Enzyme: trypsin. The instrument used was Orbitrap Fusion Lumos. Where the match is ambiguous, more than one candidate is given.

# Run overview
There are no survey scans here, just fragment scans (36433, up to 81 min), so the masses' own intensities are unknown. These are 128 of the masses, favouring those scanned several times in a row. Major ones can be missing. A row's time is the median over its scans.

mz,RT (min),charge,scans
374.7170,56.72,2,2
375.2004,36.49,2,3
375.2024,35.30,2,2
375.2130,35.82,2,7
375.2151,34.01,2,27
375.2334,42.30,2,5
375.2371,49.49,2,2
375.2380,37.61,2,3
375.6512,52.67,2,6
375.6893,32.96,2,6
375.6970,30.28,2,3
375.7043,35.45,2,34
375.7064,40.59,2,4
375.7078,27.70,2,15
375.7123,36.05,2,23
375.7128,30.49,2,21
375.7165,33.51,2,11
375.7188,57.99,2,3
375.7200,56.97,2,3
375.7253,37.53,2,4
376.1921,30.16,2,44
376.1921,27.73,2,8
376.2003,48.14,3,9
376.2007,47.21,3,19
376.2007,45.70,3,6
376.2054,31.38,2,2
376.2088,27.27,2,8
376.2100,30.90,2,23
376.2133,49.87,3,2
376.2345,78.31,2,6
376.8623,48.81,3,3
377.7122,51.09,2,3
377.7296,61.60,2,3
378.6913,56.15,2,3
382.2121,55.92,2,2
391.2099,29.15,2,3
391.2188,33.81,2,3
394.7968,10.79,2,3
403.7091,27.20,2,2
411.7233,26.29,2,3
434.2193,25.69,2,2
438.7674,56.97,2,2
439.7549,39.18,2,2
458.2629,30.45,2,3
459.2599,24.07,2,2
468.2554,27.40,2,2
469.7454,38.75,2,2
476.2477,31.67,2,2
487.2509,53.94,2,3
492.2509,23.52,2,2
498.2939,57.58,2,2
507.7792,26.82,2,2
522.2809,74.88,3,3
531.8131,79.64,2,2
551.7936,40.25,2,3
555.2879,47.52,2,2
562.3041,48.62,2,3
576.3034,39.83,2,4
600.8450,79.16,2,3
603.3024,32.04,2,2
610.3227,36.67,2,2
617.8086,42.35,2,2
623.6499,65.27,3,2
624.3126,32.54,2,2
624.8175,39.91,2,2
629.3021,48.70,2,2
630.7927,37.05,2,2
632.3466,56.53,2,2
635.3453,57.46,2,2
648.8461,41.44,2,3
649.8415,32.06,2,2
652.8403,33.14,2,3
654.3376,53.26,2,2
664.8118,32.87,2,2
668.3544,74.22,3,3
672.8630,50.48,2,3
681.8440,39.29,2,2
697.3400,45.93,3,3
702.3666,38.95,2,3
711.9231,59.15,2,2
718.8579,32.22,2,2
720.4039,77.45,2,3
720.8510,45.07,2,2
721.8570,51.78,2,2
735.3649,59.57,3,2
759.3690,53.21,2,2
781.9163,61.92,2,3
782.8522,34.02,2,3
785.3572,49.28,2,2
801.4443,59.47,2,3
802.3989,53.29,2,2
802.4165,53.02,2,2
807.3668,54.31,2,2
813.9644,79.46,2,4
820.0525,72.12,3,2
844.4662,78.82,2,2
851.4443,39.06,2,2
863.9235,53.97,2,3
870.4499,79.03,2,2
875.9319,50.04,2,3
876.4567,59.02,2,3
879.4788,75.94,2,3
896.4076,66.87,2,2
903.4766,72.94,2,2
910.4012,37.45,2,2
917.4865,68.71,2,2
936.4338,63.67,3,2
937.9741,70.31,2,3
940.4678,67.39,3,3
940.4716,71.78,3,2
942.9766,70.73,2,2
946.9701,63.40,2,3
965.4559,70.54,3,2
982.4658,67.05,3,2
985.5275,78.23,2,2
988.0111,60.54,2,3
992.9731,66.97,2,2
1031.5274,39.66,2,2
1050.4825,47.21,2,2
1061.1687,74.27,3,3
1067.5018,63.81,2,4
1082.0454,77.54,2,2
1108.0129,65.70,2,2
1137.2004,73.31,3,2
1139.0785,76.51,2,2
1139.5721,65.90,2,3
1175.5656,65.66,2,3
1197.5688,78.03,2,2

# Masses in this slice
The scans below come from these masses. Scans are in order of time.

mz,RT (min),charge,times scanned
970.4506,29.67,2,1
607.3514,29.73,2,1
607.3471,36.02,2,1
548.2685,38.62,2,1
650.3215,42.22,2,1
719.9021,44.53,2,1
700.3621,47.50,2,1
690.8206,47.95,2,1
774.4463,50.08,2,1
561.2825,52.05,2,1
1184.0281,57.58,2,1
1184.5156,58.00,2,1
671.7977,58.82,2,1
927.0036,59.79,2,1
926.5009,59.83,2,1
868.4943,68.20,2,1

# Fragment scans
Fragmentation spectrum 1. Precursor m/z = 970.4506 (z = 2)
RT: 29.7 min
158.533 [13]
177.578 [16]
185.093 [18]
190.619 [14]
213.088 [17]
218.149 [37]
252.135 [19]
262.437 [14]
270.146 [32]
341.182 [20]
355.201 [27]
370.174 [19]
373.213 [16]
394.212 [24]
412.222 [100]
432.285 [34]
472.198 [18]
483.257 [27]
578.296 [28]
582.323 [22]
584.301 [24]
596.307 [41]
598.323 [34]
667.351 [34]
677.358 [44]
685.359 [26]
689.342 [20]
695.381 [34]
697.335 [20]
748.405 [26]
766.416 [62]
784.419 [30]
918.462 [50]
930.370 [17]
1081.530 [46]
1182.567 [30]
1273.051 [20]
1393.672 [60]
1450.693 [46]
Fragment ions:
- 218.15: y2
- 432.29: y4
- 918.46: y8
- 1081.53: y9
- 1182.57: y10
- 1393.67: y12
- 697.34: y12(2+)
- 1450.69: y13
- 213.09: b2-18
- 472.20: b5-18
- 370.17: internal TGPN
Ranked matches:
1) ETTGTGPNTYNENETIAK 90%

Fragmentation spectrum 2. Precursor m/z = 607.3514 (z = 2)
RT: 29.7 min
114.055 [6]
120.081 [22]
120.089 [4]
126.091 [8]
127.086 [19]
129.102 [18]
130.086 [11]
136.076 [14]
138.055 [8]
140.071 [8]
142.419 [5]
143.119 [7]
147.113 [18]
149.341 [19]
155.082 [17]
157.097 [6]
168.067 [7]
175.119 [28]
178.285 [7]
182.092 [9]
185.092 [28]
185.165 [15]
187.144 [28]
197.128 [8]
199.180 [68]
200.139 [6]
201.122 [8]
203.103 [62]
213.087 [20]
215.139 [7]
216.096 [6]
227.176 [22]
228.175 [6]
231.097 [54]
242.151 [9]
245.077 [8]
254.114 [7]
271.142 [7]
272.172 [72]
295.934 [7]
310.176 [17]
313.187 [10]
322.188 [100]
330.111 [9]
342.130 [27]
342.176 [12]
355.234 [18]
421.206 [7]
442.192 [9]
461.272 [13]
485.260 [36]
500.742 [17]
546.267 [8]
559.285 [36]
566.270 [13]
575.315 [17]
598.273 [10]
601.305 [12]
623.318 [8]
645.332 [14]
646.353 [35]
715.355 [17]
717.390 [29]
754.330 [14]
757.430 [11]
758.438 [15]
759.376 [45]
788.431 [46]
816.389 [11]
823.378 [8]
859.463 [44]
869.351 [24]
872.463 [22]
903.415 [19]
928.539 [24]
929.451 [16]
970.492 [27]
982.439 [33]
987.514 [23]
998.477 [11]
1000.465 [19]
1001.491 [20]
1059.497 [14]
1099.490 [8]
Fragment ions:
- 147.11: y1
- 461.27: y4
- 575.32: y5
- 646.35: y6
- 717.39: y7
- 788.43: y8
- 859.46: y9
- 987.51: y10
- 227.18: b2
- 355.23: b3
- 129.10: y1-18
- 130.09: y1-17
- 970.49: y10-17
- 485.26: y10-18(2+)
- 199.18: a2
- 271.14: internal QAA
- 313.19: internal IQA
- 342.18: internal QAAA
Ranked matches:
1) IIQAAAANSNLK 99%

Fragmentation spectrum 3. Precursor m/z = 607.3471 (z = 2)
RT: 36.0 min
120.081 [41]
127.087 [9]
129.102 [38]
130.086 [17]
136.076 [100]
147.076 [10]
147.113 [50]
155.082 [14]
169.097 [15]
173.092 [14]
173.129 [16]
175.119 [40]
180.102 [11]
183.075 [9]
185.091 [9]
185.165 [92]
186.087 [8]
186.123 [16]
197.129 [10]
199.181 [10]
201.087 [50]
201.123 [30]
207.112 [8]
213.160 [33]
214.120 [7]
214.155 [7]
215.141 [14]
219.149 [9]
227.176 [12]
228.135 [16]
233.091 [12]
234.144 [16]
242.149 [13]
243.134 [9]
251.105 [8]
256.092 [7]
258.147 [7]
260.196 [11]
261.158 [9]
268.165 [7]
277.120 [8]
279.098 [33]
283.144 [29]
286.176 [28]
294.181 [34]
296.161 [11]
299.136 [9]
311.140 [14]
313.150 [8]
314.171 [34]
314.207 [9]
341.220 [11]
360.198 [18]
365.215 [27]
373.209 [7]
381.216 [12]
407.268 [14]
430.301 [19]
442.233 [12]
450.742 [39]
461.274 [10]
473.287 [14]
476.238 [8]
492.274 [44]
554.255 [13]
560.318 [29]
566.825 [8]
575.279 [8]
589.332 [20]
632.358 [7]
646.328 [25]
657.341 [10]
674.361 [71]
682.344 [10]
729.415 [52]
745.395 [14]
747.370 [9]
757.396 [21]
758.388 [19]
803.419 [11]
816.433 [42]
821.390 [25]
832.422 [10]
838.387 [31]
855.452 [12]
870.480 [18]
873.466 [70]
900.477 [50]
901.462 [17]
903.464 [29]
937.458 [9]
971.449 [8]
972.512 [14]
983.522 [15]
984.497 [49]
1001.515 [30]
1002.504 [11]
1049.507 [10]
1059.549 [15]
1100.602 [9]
Fragment ions:
- 147.11: y1
- 260.20: y2
- 430.30: y4
- 632.36: y6
- 729.42: y7
- 365.22: y7(2+)
- 816.43: y8
- 873.47: y9
- 1001.52: y10
- 1100.60: y11
- 213.16: b2
- 341.22: b3
- 129.10: y1-18
- 130.09: y1-17
- 855.45: y9-18
- 983.52: y10-18
- 984.50: y10-17
- 381.22: b4-17
- 937.46: b10-17
- 185.17: a2
Ranked matches:
1) IVQGSPSDGLLK 99%

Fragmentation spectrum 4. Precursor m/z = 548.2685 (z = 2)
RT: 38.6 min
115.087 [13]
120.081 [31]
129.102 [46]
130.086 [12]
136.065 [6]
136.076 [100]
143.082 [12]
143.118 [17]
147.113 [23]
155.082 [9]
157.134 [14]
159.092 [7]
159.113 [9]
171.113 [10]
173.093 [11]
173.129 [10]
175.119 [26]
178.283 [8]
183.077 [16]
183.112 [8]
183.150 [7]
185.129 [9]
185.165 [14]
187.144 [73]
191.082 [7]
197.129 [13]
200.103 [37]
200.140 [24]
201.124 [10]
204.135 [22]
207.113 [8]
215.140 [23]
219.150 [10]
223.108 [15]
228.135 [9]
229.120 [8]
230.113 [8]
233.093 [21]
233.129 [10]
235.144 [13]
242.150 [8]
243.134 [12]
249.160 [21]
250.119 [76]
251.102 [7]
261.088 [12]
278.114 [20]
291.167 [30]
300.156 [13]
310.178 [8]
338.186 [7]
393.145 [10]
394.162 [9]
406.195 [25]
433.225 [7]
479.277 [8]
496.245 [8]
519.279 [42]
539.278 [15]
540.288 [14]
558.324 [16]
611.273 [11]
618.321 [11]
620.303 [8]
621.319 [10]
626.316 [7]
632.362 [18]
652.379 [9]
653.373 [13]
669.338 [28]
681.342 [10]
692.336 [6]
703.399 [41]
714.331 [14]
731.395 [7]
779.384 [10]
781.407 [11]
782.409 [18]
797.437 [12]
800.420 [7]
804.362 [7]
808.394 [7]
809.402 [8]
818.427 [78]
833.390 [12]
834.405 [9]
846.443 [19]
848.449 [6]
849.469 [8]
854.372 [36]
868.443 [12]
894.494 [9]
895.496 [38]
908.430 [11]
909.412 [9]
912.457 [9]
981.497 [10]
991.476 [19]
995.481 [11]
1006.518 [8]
Fragment ions:
- 147.11: y1
- 204.14: y2
- 291.17: y3
- 406.20: y4
- 519.28: y5
- 632.36: y6
- 703.40: y7
- 818.43: y8
- 981.50: y9
- 278.11: b2
- 393.15: b3
- 129.10: y1-18
- 130.09: y1-17
- 800.42: y8-18
- 261.09: b2-17
- 250.12: a2
- 300.16: internal DAI
- 136.08: imm Y
Ranked matches:
1) NYDAILDSGK 90%

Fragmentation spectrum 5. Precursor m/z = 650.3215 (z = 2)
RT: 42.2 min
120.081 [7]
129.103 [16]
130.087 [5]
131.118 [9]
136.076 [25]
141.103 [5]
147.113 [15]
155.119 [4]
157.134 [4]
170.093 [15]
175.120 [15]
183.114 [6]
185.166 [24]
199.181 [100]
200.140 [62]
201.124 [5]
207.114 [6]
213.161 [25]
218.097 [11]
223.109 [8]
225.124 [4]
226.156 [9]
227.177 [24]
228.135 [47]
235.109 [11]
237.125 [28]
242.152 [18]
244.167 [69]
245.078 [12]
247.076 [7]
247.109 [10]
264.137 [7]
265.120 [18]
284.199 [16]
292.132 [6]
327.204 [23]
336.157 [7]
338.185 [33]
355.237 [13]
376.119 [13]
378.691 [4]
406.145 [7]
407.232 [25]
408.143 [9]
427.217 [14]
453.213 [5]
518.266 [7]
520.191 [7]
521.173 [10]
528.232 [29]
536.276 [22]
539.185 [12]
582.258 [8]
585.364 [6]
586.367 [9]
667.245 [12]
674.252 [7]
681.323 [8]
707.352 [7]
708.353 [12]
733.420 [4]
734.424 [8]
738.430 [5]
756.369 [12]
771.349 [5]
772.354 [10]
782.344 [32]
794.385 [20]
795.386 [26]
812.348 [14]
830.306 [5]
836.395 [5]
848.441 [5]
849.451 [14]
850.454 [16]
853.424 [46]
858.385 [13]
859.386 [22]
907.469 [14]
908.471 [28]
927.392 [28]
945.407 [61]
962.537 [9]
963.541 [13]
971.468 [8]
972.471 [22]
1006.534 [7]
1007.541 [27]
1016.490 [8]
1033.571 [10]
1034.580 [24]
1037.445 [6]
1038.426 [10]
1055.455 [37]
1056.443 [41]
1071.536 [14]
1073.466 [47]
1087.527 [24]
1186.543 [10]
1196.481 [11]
Fragment ions:
- 147.11: y1
- 244.17: y2
- 782.34: y6
- 945.41: y7
- 1073.47: y8
- 1186.54: y9
- 227.18: b2
- 355.24: b3
- 129.10: y1-18
- 130.09: y1-17
- 226.16: y2-18
- 927.39: y7-18
- 1055.46: y8-18
- 1056.44: y8-17
- 528.23: y8-18(2+)
- 199.18: a2
- 539.19: internal M(ox)DEF
- 120.08: imm F
- 136.08: imm Y
Ranked matches:
1) IIQYM(ox)DEFPK 95%

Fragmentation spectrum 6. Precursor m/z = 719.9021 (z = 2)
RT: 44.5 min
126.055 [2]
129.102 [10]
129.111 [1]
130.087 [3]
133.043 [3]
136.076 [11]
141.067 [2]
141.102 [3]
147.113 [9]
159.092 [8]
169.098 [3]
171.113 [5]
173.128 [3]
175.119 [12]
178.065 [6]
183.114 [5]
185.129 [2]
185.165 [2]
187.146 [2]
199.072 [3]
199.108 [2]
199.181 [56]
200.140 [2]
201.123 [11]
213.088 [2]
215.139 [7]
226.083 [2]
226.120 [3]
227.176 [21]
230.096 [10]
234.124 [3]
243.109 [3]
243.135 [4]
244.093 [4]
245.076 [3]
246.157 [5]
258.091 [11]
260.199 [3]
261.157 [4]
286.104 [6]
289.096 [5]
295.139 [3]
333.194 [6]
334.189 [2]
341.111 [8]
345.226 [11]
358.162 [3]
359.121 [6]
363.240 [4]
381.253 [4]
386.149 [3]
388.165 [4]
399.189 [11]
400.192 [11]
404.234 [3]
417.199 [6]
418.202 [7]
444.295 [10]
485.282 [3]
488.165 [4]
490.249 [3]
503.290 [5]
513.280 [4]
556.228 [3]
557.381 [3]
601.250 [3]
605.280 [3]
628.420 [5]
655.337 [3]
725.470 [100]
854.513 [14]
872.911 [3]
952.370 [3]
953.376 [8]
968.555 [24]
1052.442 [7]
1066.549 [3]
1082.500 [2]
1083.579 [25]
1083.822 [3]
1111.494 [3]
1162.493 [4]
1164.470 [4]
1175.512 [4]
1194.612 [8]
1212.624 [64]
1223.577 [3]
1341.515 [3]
Fragment ions:
- 175.12: y1
- 246.16: y2
- 345.23: y3
- 444.30: y4
- 557.38: y5
- 628.42: y6
- 725.47: y7
- 363.24: y7(2+)
- 854.51: y8
- 968.56: y9
- 1083.58: y10
- 1212.62: y11
- 227.18: b2
- 1066.55: y10-17
- 1194.61: y11-18
- 199.18: a2
- 141.10: internal PA-28
- 169.10: internal PA
- 171.11: internal VA
- 185.13: internal AL
- 215.14: internal IE-28
- 226.08: internal NE-18
- 243.14: internal IE
- 244.09: internal NE
- 245.08: internal ED
- 341.11: internal EDN-18
- 358.16: internal IED
- 359.12: internal EDN
- 381.25: internal PALV
- 488.17: internal EDNE
Ranked matches:
1) LIEDNEPALVVAR 99%

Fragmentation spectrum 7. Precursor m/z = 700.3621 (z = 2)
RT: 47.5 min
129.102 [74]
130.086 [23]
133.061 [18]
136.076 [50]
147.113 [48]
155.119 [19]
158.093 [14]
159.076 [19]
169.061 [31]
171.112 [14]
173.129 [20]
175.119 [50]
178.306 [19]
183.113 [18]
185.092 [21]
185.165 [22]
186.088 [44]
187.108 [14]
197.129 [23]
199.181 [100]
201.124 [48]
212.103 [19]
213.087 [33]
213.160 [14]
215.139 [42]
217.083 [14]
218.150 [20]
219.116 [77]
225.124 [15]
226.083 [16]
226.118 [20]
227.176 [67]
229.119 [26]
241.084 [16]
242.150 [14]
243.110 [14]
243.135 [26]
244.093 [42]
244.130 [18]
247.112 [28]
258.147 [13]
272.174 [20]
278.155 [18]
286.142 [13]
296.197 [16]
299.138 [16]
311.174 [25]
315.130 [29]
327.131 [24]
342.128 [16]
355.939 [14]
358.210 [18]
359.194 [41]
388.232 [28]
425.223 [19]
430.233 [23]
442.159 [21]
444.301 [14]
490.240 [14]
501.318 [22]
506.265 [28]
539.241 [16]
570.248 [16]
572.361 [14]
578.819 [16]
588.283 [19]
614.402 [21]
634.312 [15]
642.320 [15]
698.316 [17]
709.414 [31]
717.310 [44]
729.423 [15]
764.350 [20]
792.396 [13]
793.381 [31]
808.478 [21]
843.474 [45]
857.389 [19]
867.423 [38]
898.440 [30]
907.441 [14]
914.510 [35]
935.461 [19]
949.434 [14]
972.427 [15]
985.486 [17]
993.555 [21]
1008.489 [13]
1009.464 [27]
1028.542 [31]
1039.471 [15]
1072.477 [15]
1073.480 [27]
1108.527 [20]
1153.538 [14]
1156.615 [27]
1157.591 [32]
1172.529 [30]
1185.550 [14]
Fragment ions:
- 175.12: y1
- 388.23: y4
- 501.32: y5
- 614.40: y6
- 729.42: y7
- 843.47: y8
- 914.51: y9
- 1028.54: y10
- 1157.59: y11
- 243.14: b2
- 158.09: y1-17
- 506.27: y10-17(2+)
- 225.12: b2-18
- 215.14: a2
Ranked matches:
1) ELENANDLLAAAR 90%

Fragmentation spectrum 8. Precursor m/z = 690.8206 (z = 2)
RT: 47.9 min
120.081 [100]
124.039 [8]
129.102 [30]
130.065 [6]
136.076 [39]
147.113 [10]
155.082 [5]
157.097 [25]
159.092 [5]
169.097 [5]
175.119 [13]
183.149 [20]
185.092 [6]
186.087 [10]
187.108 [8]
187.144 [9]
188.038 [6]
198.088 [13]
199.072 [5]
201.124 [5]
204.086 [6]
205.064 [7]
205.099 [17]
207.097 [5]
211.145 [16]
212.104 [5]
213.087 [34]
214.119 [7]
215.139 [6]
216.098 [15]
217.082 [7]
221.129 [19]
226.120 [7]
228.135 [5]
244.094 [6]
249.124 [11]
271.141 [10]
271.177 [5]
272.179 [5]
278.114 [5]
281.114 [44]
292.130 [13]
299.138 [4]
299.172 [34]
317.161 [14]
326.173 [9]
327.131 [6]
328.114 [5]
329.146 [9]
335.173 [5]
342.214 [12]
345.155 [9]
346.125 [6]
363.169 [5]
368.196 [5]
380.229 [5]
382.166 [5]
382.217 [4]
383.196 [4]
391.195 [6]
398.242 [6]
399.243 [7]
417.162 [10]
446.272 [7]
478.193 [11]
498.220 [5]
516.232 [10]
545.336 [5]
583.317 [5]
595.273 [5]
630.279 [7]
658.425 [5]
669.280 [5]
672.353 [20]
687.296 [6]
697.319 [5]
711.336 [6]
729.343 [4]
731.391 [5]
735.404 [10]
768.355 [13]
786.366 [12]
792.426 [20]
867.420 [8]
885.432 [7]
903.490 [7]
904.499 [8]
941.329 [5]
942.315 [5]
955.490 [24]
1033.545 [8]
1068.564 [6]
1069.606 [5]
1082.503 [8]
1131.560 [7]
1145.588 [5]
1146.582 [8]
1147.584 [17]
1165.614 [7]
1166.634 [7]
Fragment ions:
- 281.11: y2
- 382.17: y3
- 595.27: y6
- 157.10: b2
- 214.12: b3
- 271.14: b4
- 786.37: b9
- 885.43: b10
- 478.19: y5-18
- 697.32: b8-18
- 768.36: b9-18
- 867.42: b10-18
- 1082.50: b13-18
- 129.10: a2
- 198.09: internal GGT-18
- 216.10: internal GGT
- 228.14: internal AVG
- 328.11: internal DTE-18
- 329.15: internal GGVD
- 346.13: internal DTE
- 363.17: internal GGTF
- 417.16: internal DTEA
- 120.08: imm F
Ranked matches:
1) GVGGVDTEAVGGTFD 99%

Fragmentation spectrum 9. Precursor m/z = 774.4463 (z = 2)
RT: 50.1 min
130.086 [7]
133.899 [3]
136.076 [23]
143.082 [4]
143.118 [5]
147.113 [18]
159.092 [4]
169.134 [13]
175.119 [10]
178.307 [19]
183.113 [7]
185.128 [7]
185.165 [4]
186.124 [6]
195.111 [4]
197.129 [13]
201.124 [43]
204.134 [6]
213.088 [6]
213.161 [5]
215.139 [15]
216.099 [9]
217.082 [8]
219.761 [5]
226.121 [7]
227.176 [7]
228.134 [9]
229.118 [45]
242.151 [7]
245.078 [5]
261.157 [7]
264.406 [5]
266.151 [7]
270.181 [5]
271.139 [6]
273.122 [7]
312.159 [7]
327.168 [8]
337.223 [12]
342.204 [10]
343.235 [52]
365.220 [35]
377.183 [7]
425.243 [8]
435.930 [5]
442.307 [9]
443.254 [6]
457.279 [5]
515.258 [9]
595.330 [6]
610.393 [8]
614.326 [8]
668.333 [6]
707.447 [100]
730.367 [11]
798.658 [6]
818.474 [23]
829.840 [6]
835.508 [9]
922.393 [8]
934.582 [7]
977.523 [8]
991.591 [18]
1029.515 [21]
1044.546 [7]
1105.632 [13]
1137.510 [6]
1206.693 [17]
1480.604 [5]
Fragment ions: no ion series assigned
Ranked matches: unknown

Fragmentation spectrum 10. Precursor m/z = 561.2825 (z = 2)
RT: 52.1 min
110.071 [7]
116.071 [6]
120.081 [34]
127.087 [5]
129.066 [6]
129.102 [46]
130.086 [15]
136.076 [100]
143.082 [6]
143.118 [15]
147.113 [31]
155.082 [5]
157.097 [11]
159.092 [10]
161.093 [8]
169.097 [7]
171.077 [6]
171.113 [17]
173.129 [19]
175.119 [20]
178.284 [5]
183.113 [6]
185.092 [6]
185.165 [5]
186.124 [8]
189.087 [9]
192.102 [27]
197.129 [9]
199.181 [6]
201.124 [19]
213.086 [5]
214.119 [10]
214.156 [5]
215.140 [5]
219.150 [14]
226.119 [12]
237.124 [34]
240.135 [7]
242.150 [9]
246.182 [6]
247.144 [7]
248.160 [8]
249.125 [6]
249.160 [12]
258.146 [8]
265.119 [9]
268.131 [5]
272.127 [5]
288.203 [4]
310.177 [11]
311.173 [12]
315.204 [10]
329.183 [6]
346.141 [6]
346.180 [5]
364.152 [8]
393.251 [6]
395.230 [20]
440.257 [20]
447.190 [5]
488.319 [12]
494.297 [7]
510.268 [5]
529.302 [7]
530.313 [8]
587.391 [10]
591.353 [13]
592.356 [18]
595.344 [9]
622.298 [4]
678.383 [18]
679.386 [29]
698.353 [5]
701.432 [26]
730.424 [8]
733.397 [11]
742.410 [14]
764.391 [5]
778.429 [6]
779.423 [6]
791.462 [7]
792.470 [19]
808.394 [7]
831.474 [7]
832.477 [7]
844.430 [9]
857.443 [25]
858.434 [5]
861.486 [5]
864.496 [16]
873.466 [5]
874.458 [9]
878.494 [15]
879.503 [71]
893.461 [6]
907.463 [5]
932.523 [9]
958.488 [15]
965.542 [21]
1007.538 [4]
Fragment ions:
- 147.11: y1
- 248.16: y2
- 395.23: y3
- 494.30: y4
- 595.34: y5
- 742.41: y6
- 857.44: y7
- 958.49: y8
- 265.12: b2
- 129.10: y1-18
- 130.09: y1-17
- 237.12: a2
- 346.14: internal TDF-18
- 364.15: internal TDF
- 120.08: imm F
- 136.08: imm Y
Ranked matches:
1) YTDFTVFTK 99%

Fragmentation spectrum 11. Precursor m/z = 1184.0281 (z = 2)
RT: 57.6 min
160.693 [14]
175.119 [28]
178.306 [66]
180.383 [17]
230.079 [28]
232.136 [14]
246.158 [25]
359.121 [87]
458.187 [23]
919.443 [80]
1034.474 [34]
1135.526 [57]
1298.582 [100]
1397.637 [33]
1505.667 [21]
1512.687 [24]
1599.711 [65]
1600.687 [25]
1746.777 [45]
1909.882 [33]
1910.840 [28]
Fragment ions:
- 175.12: y1
- 246.16: y2
- 919.44: y8
- 1034.47: y9
- 1135.53: y10
- 1298.58: y11
- 1397.64: y12
- 1512.69: y13
- 1599.71: y14
- 1746.78: y15
- 1909.88: y16
- 230.08: b3
- 359.12: b4
- 458.19: b5
Ranked matches:
1) DGGEVYFSDVYTDTNLSEEAR 90%

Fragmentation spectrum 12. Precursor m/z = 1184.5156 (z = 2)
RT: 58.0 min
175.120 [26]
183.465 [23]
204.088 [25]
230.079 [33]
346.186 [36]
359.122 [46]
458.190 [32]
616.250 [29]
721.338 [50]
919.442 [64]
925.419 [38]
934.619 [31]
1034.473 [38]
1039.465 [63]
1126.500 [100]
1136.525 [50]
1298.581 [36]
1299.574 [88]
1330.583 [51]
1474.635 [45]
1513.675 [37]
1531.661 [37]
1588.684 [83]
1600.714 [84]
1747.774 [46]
Fragment ions: no ion series assigned
Ranked matches: not identified

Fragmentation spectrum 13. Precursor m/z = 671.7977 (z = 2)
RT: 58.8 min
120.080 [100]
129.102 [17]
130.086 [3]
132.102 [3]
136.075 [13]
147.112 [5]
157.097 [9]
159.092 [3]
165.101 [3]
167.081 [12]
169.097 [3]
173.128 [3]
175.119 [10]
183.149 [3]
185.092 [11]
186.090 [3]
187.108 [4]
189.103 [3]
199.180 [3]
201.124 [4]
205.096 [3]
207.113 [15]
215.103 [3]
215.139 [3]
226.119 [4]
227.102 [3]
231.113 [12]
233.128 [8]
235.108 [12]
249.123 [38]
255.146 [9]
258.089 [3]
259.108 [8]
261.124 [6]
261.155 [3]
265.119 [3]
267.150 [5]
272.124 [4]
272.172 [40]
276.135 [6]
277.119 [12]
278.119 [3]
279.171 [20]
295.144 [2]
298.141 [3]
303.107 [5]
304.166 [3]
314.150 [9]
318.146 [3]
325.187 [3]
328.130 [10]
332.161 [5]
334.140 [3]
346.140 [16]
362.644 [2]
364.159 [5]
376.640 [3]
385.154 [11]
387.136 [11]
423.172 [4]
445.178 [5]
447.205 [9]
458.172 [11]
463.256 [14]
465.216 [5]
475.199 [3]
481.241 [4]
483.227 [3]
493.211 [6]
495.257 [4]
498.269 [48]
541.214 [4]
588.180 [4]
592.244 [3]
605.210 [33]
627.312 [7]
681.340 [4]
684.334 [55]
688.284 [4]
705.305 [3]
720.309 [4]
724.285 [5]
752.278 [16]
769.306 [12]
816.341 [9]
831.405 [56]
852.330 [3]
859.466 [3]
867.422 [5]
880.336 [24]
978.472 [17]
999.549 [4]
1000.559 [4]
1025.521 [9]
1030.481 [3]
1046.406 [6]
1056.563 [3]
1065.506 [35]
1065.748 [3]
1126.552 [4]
Fragment ions:
- 132.10: y1
- 279.17: y2
- 463.26: y4
- 258.09: b2
- 387.14: b3
- 458.17: b4
- 605.21: b5
- 752.28: b6
- 880.34: b7
- 867.42: y7-18
- 816.34: b7-64
- 1046.41: b9-18
- 724.29: a6
- 298.14: internal PEA
- 314.15: internal PSF-18
- 332.16: internal PSF
- 423.17: internal M(ox)FQ
- 445.18: internal PEAM(ox)
- 592.24: internal PEAM(ox)F
- 720.31: internal PEAM(ox)FQ
- 120.08: imm F
Ranked matches:
1) C(cam)PEAM(ox)FQPSFL 99%

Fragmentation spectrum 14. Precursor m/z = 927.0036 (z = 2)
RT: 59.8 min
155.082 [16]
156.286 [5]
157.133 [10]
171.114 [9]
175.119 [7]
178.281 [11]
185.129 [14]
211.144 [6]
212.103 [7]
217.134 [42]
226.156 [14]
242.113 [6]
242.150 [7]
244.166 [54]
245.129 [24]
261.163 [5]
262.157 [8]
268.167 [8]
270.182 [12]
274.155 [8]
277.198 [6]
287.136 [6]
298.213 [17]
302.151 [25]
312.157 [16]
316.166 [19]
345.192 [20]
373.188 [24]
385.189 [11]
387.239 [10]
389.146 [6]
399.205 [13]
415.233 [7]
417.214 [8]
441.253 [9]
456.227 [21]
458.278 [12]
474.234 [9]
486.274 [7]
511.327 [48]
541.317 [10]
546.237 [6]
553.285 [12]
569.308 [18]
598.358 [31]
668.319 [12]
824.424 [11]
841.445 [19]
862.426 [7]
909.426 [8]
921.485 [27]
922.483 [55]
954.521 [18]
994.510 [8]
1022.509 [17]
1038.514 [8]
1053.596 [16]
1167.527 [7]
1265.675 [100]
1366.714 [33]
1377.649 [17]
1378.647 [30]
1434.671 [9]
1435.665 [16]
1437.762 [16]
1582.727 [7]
Fragment ions:
- 244.17: y2
- 511.33: y5
- 598.36: y6
- 841.45: y8
- 954.52: y9
- 1053.60: y10
- 1265.68: y12
- 1366.71: y13
- 1437.76: y14
- 171.11: b2
- 268.17: b3
- 415.23: b4
- 486.27: b5
- 226.16: y2-18
- 824.42: y8-17
- 569.31: b6-18
- 387.24: a4
- 458.28: a5
- 242.11: internal SPG
- 302.15: internal GPF
- 312.16: internal PDV
- 316.17: internal PFA
- 373.19: internal GPFA
- 417.21: internal PFAT
Ranked matches:
1) IGPFATPDVIQN(deam)SPGLPK picked at isotope +1 80%
2) IGPFATPDVIQ(deam)NSPGLPK picked at isotope +1 5%

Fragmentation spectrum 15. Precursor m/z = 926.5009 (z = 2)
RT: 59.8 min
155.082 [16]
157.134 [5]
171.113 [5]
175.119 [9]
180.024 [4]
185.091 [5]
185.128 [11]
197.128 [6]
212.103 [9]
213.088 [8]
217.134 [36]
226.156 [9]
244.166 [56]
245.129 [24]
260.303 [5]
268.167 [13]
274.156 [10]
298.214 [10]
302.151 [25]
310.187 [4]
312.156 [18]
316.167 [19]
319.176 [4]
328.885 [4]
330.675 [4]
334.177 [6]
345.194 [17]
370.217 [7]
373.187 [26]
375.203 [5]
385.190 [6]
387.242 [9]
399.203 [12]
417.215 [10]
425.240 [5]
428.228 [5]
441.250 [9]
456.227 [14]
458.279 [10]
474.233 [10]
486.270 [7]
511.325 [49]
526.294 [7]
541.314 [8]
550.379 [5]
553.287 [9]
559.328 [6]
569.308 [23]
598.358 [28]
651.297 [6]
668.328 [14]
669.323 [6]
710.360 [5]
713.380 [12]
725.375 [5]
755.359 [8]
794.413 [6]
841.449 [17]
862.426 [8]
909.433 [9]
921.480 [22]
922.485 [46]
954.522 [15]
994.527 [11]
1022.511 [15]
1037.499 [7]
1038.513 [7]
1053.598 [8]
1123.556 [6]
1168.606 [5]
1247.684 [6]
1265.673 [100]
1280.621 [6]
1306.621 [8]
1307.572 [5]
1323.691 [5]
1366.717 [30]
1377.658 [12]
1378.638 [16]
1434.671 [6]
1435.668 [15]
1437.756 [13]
Fragment ions:
- 244.17: y2
- 511.33: y5
- 598.36: y6
- 713.38: y7
- 841.45: y8
- 954.52: y9
- 1053.60: y10
- 1168.61: y11
- 1265.67: y12
- 1366.72: y13
- 1437.76: y14
- 171.11: b2
- 268.17: b3
- 486.27: b5
- 226.16: y2-18
- 1247.68: y12-18
- 569.31: b6-18
- 458.28: a5
- 302.15: internal GPF
- 312.16: internal PDV
- 316.17: internal PFA
- 373.19: internal GPFA
- 417.22: internal PFAT
- 425.24: internal PDVI
- 668.33: internal PDVIQN(deam)
Ranked matches:
1) IGPFATPDVIQN(deam)SPGLPK 95%

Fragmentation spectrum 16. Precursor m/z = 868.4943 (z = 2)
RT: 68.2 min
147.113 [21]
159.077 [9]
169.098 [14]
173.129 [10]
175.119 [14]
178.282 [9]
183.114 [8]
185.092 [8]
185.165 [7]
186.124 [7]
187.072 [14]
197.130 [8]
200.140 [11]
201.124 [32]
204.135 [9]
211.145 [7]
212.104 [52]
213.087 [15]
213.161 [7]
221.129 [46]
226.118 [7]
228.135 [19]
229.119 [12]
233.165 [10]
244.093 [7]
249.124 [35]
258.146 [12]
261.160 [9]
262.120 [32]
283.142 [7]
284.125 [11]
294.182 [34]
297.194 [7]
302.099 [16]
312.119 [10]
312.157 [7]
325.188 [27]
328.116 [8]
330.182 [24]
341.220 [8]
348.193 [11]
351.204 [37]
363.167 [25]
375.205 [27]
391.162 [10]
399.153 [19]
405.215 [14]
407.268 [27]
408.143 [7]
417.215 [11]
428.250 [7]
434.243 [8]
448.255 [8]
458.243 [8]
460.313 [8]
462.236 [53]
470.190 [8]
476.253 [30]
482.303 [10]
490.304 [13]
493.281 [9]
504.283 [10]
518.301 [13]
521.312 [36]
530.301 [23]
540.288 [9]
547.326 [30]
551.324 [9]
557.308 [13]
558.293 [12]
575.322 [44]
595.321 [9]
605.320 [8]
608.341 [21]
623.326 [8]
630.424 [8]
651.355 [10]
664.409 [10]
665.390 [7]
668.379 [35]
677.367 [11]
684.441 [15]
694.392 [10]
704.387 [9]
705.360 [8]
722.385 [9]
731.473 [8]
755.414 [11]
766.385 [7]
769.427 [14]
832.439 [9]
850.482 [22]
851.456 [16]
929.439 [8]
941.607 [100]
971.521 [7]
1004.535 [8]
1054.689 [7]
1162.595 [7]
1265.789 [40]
Fragment ions:
- 147.11: y1
- 460.31: y4
- 630.42: y6
- 731.47: y7
- 941.61: y9
- 1054.69: y10
- 1265.79: y12
- 187.07: b2
- 302.10: b3
- 399.15: b4
- 470.19: b5
- 159.08: a2
Ranked matches:
1) DADPAPNIPLTGLSILK picked at isotope +1 99%

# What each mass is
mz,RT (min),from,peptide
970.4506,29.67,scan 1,ETTGTGPNTYNENETIAK
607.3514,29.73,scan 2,IIQAAAANSNLK
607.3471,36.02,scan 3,IVQGSPSDGLLK
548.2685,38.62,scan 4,NYDAILDSGK
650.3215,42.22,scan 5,IIQYM(ox)DEFPK
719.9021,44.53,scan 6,LIEDNEPALVVAR
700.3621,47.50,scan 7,ELENANDLLAAAR
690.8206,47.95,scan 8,GVGGVDTEAVGGTFD
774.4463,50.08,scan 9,unknown
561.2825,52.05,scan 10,YTDFTVFTK
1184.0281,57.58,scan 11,DGGEVYFSDVYTDTNLSEEAR
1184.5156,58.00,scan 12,unknown
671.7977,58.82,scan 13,C(cam)PEAM(ox)FQPSFL
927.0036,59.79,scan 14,IGPFATPDVIQN(deam)SPGLPK picked at isotope +1 (uncertain)
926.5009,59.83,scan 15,IGPFATPDVIQN(deam)SPGLPK
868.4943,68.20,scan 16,DADPAPNIPLTGLSILK picked at isotope +1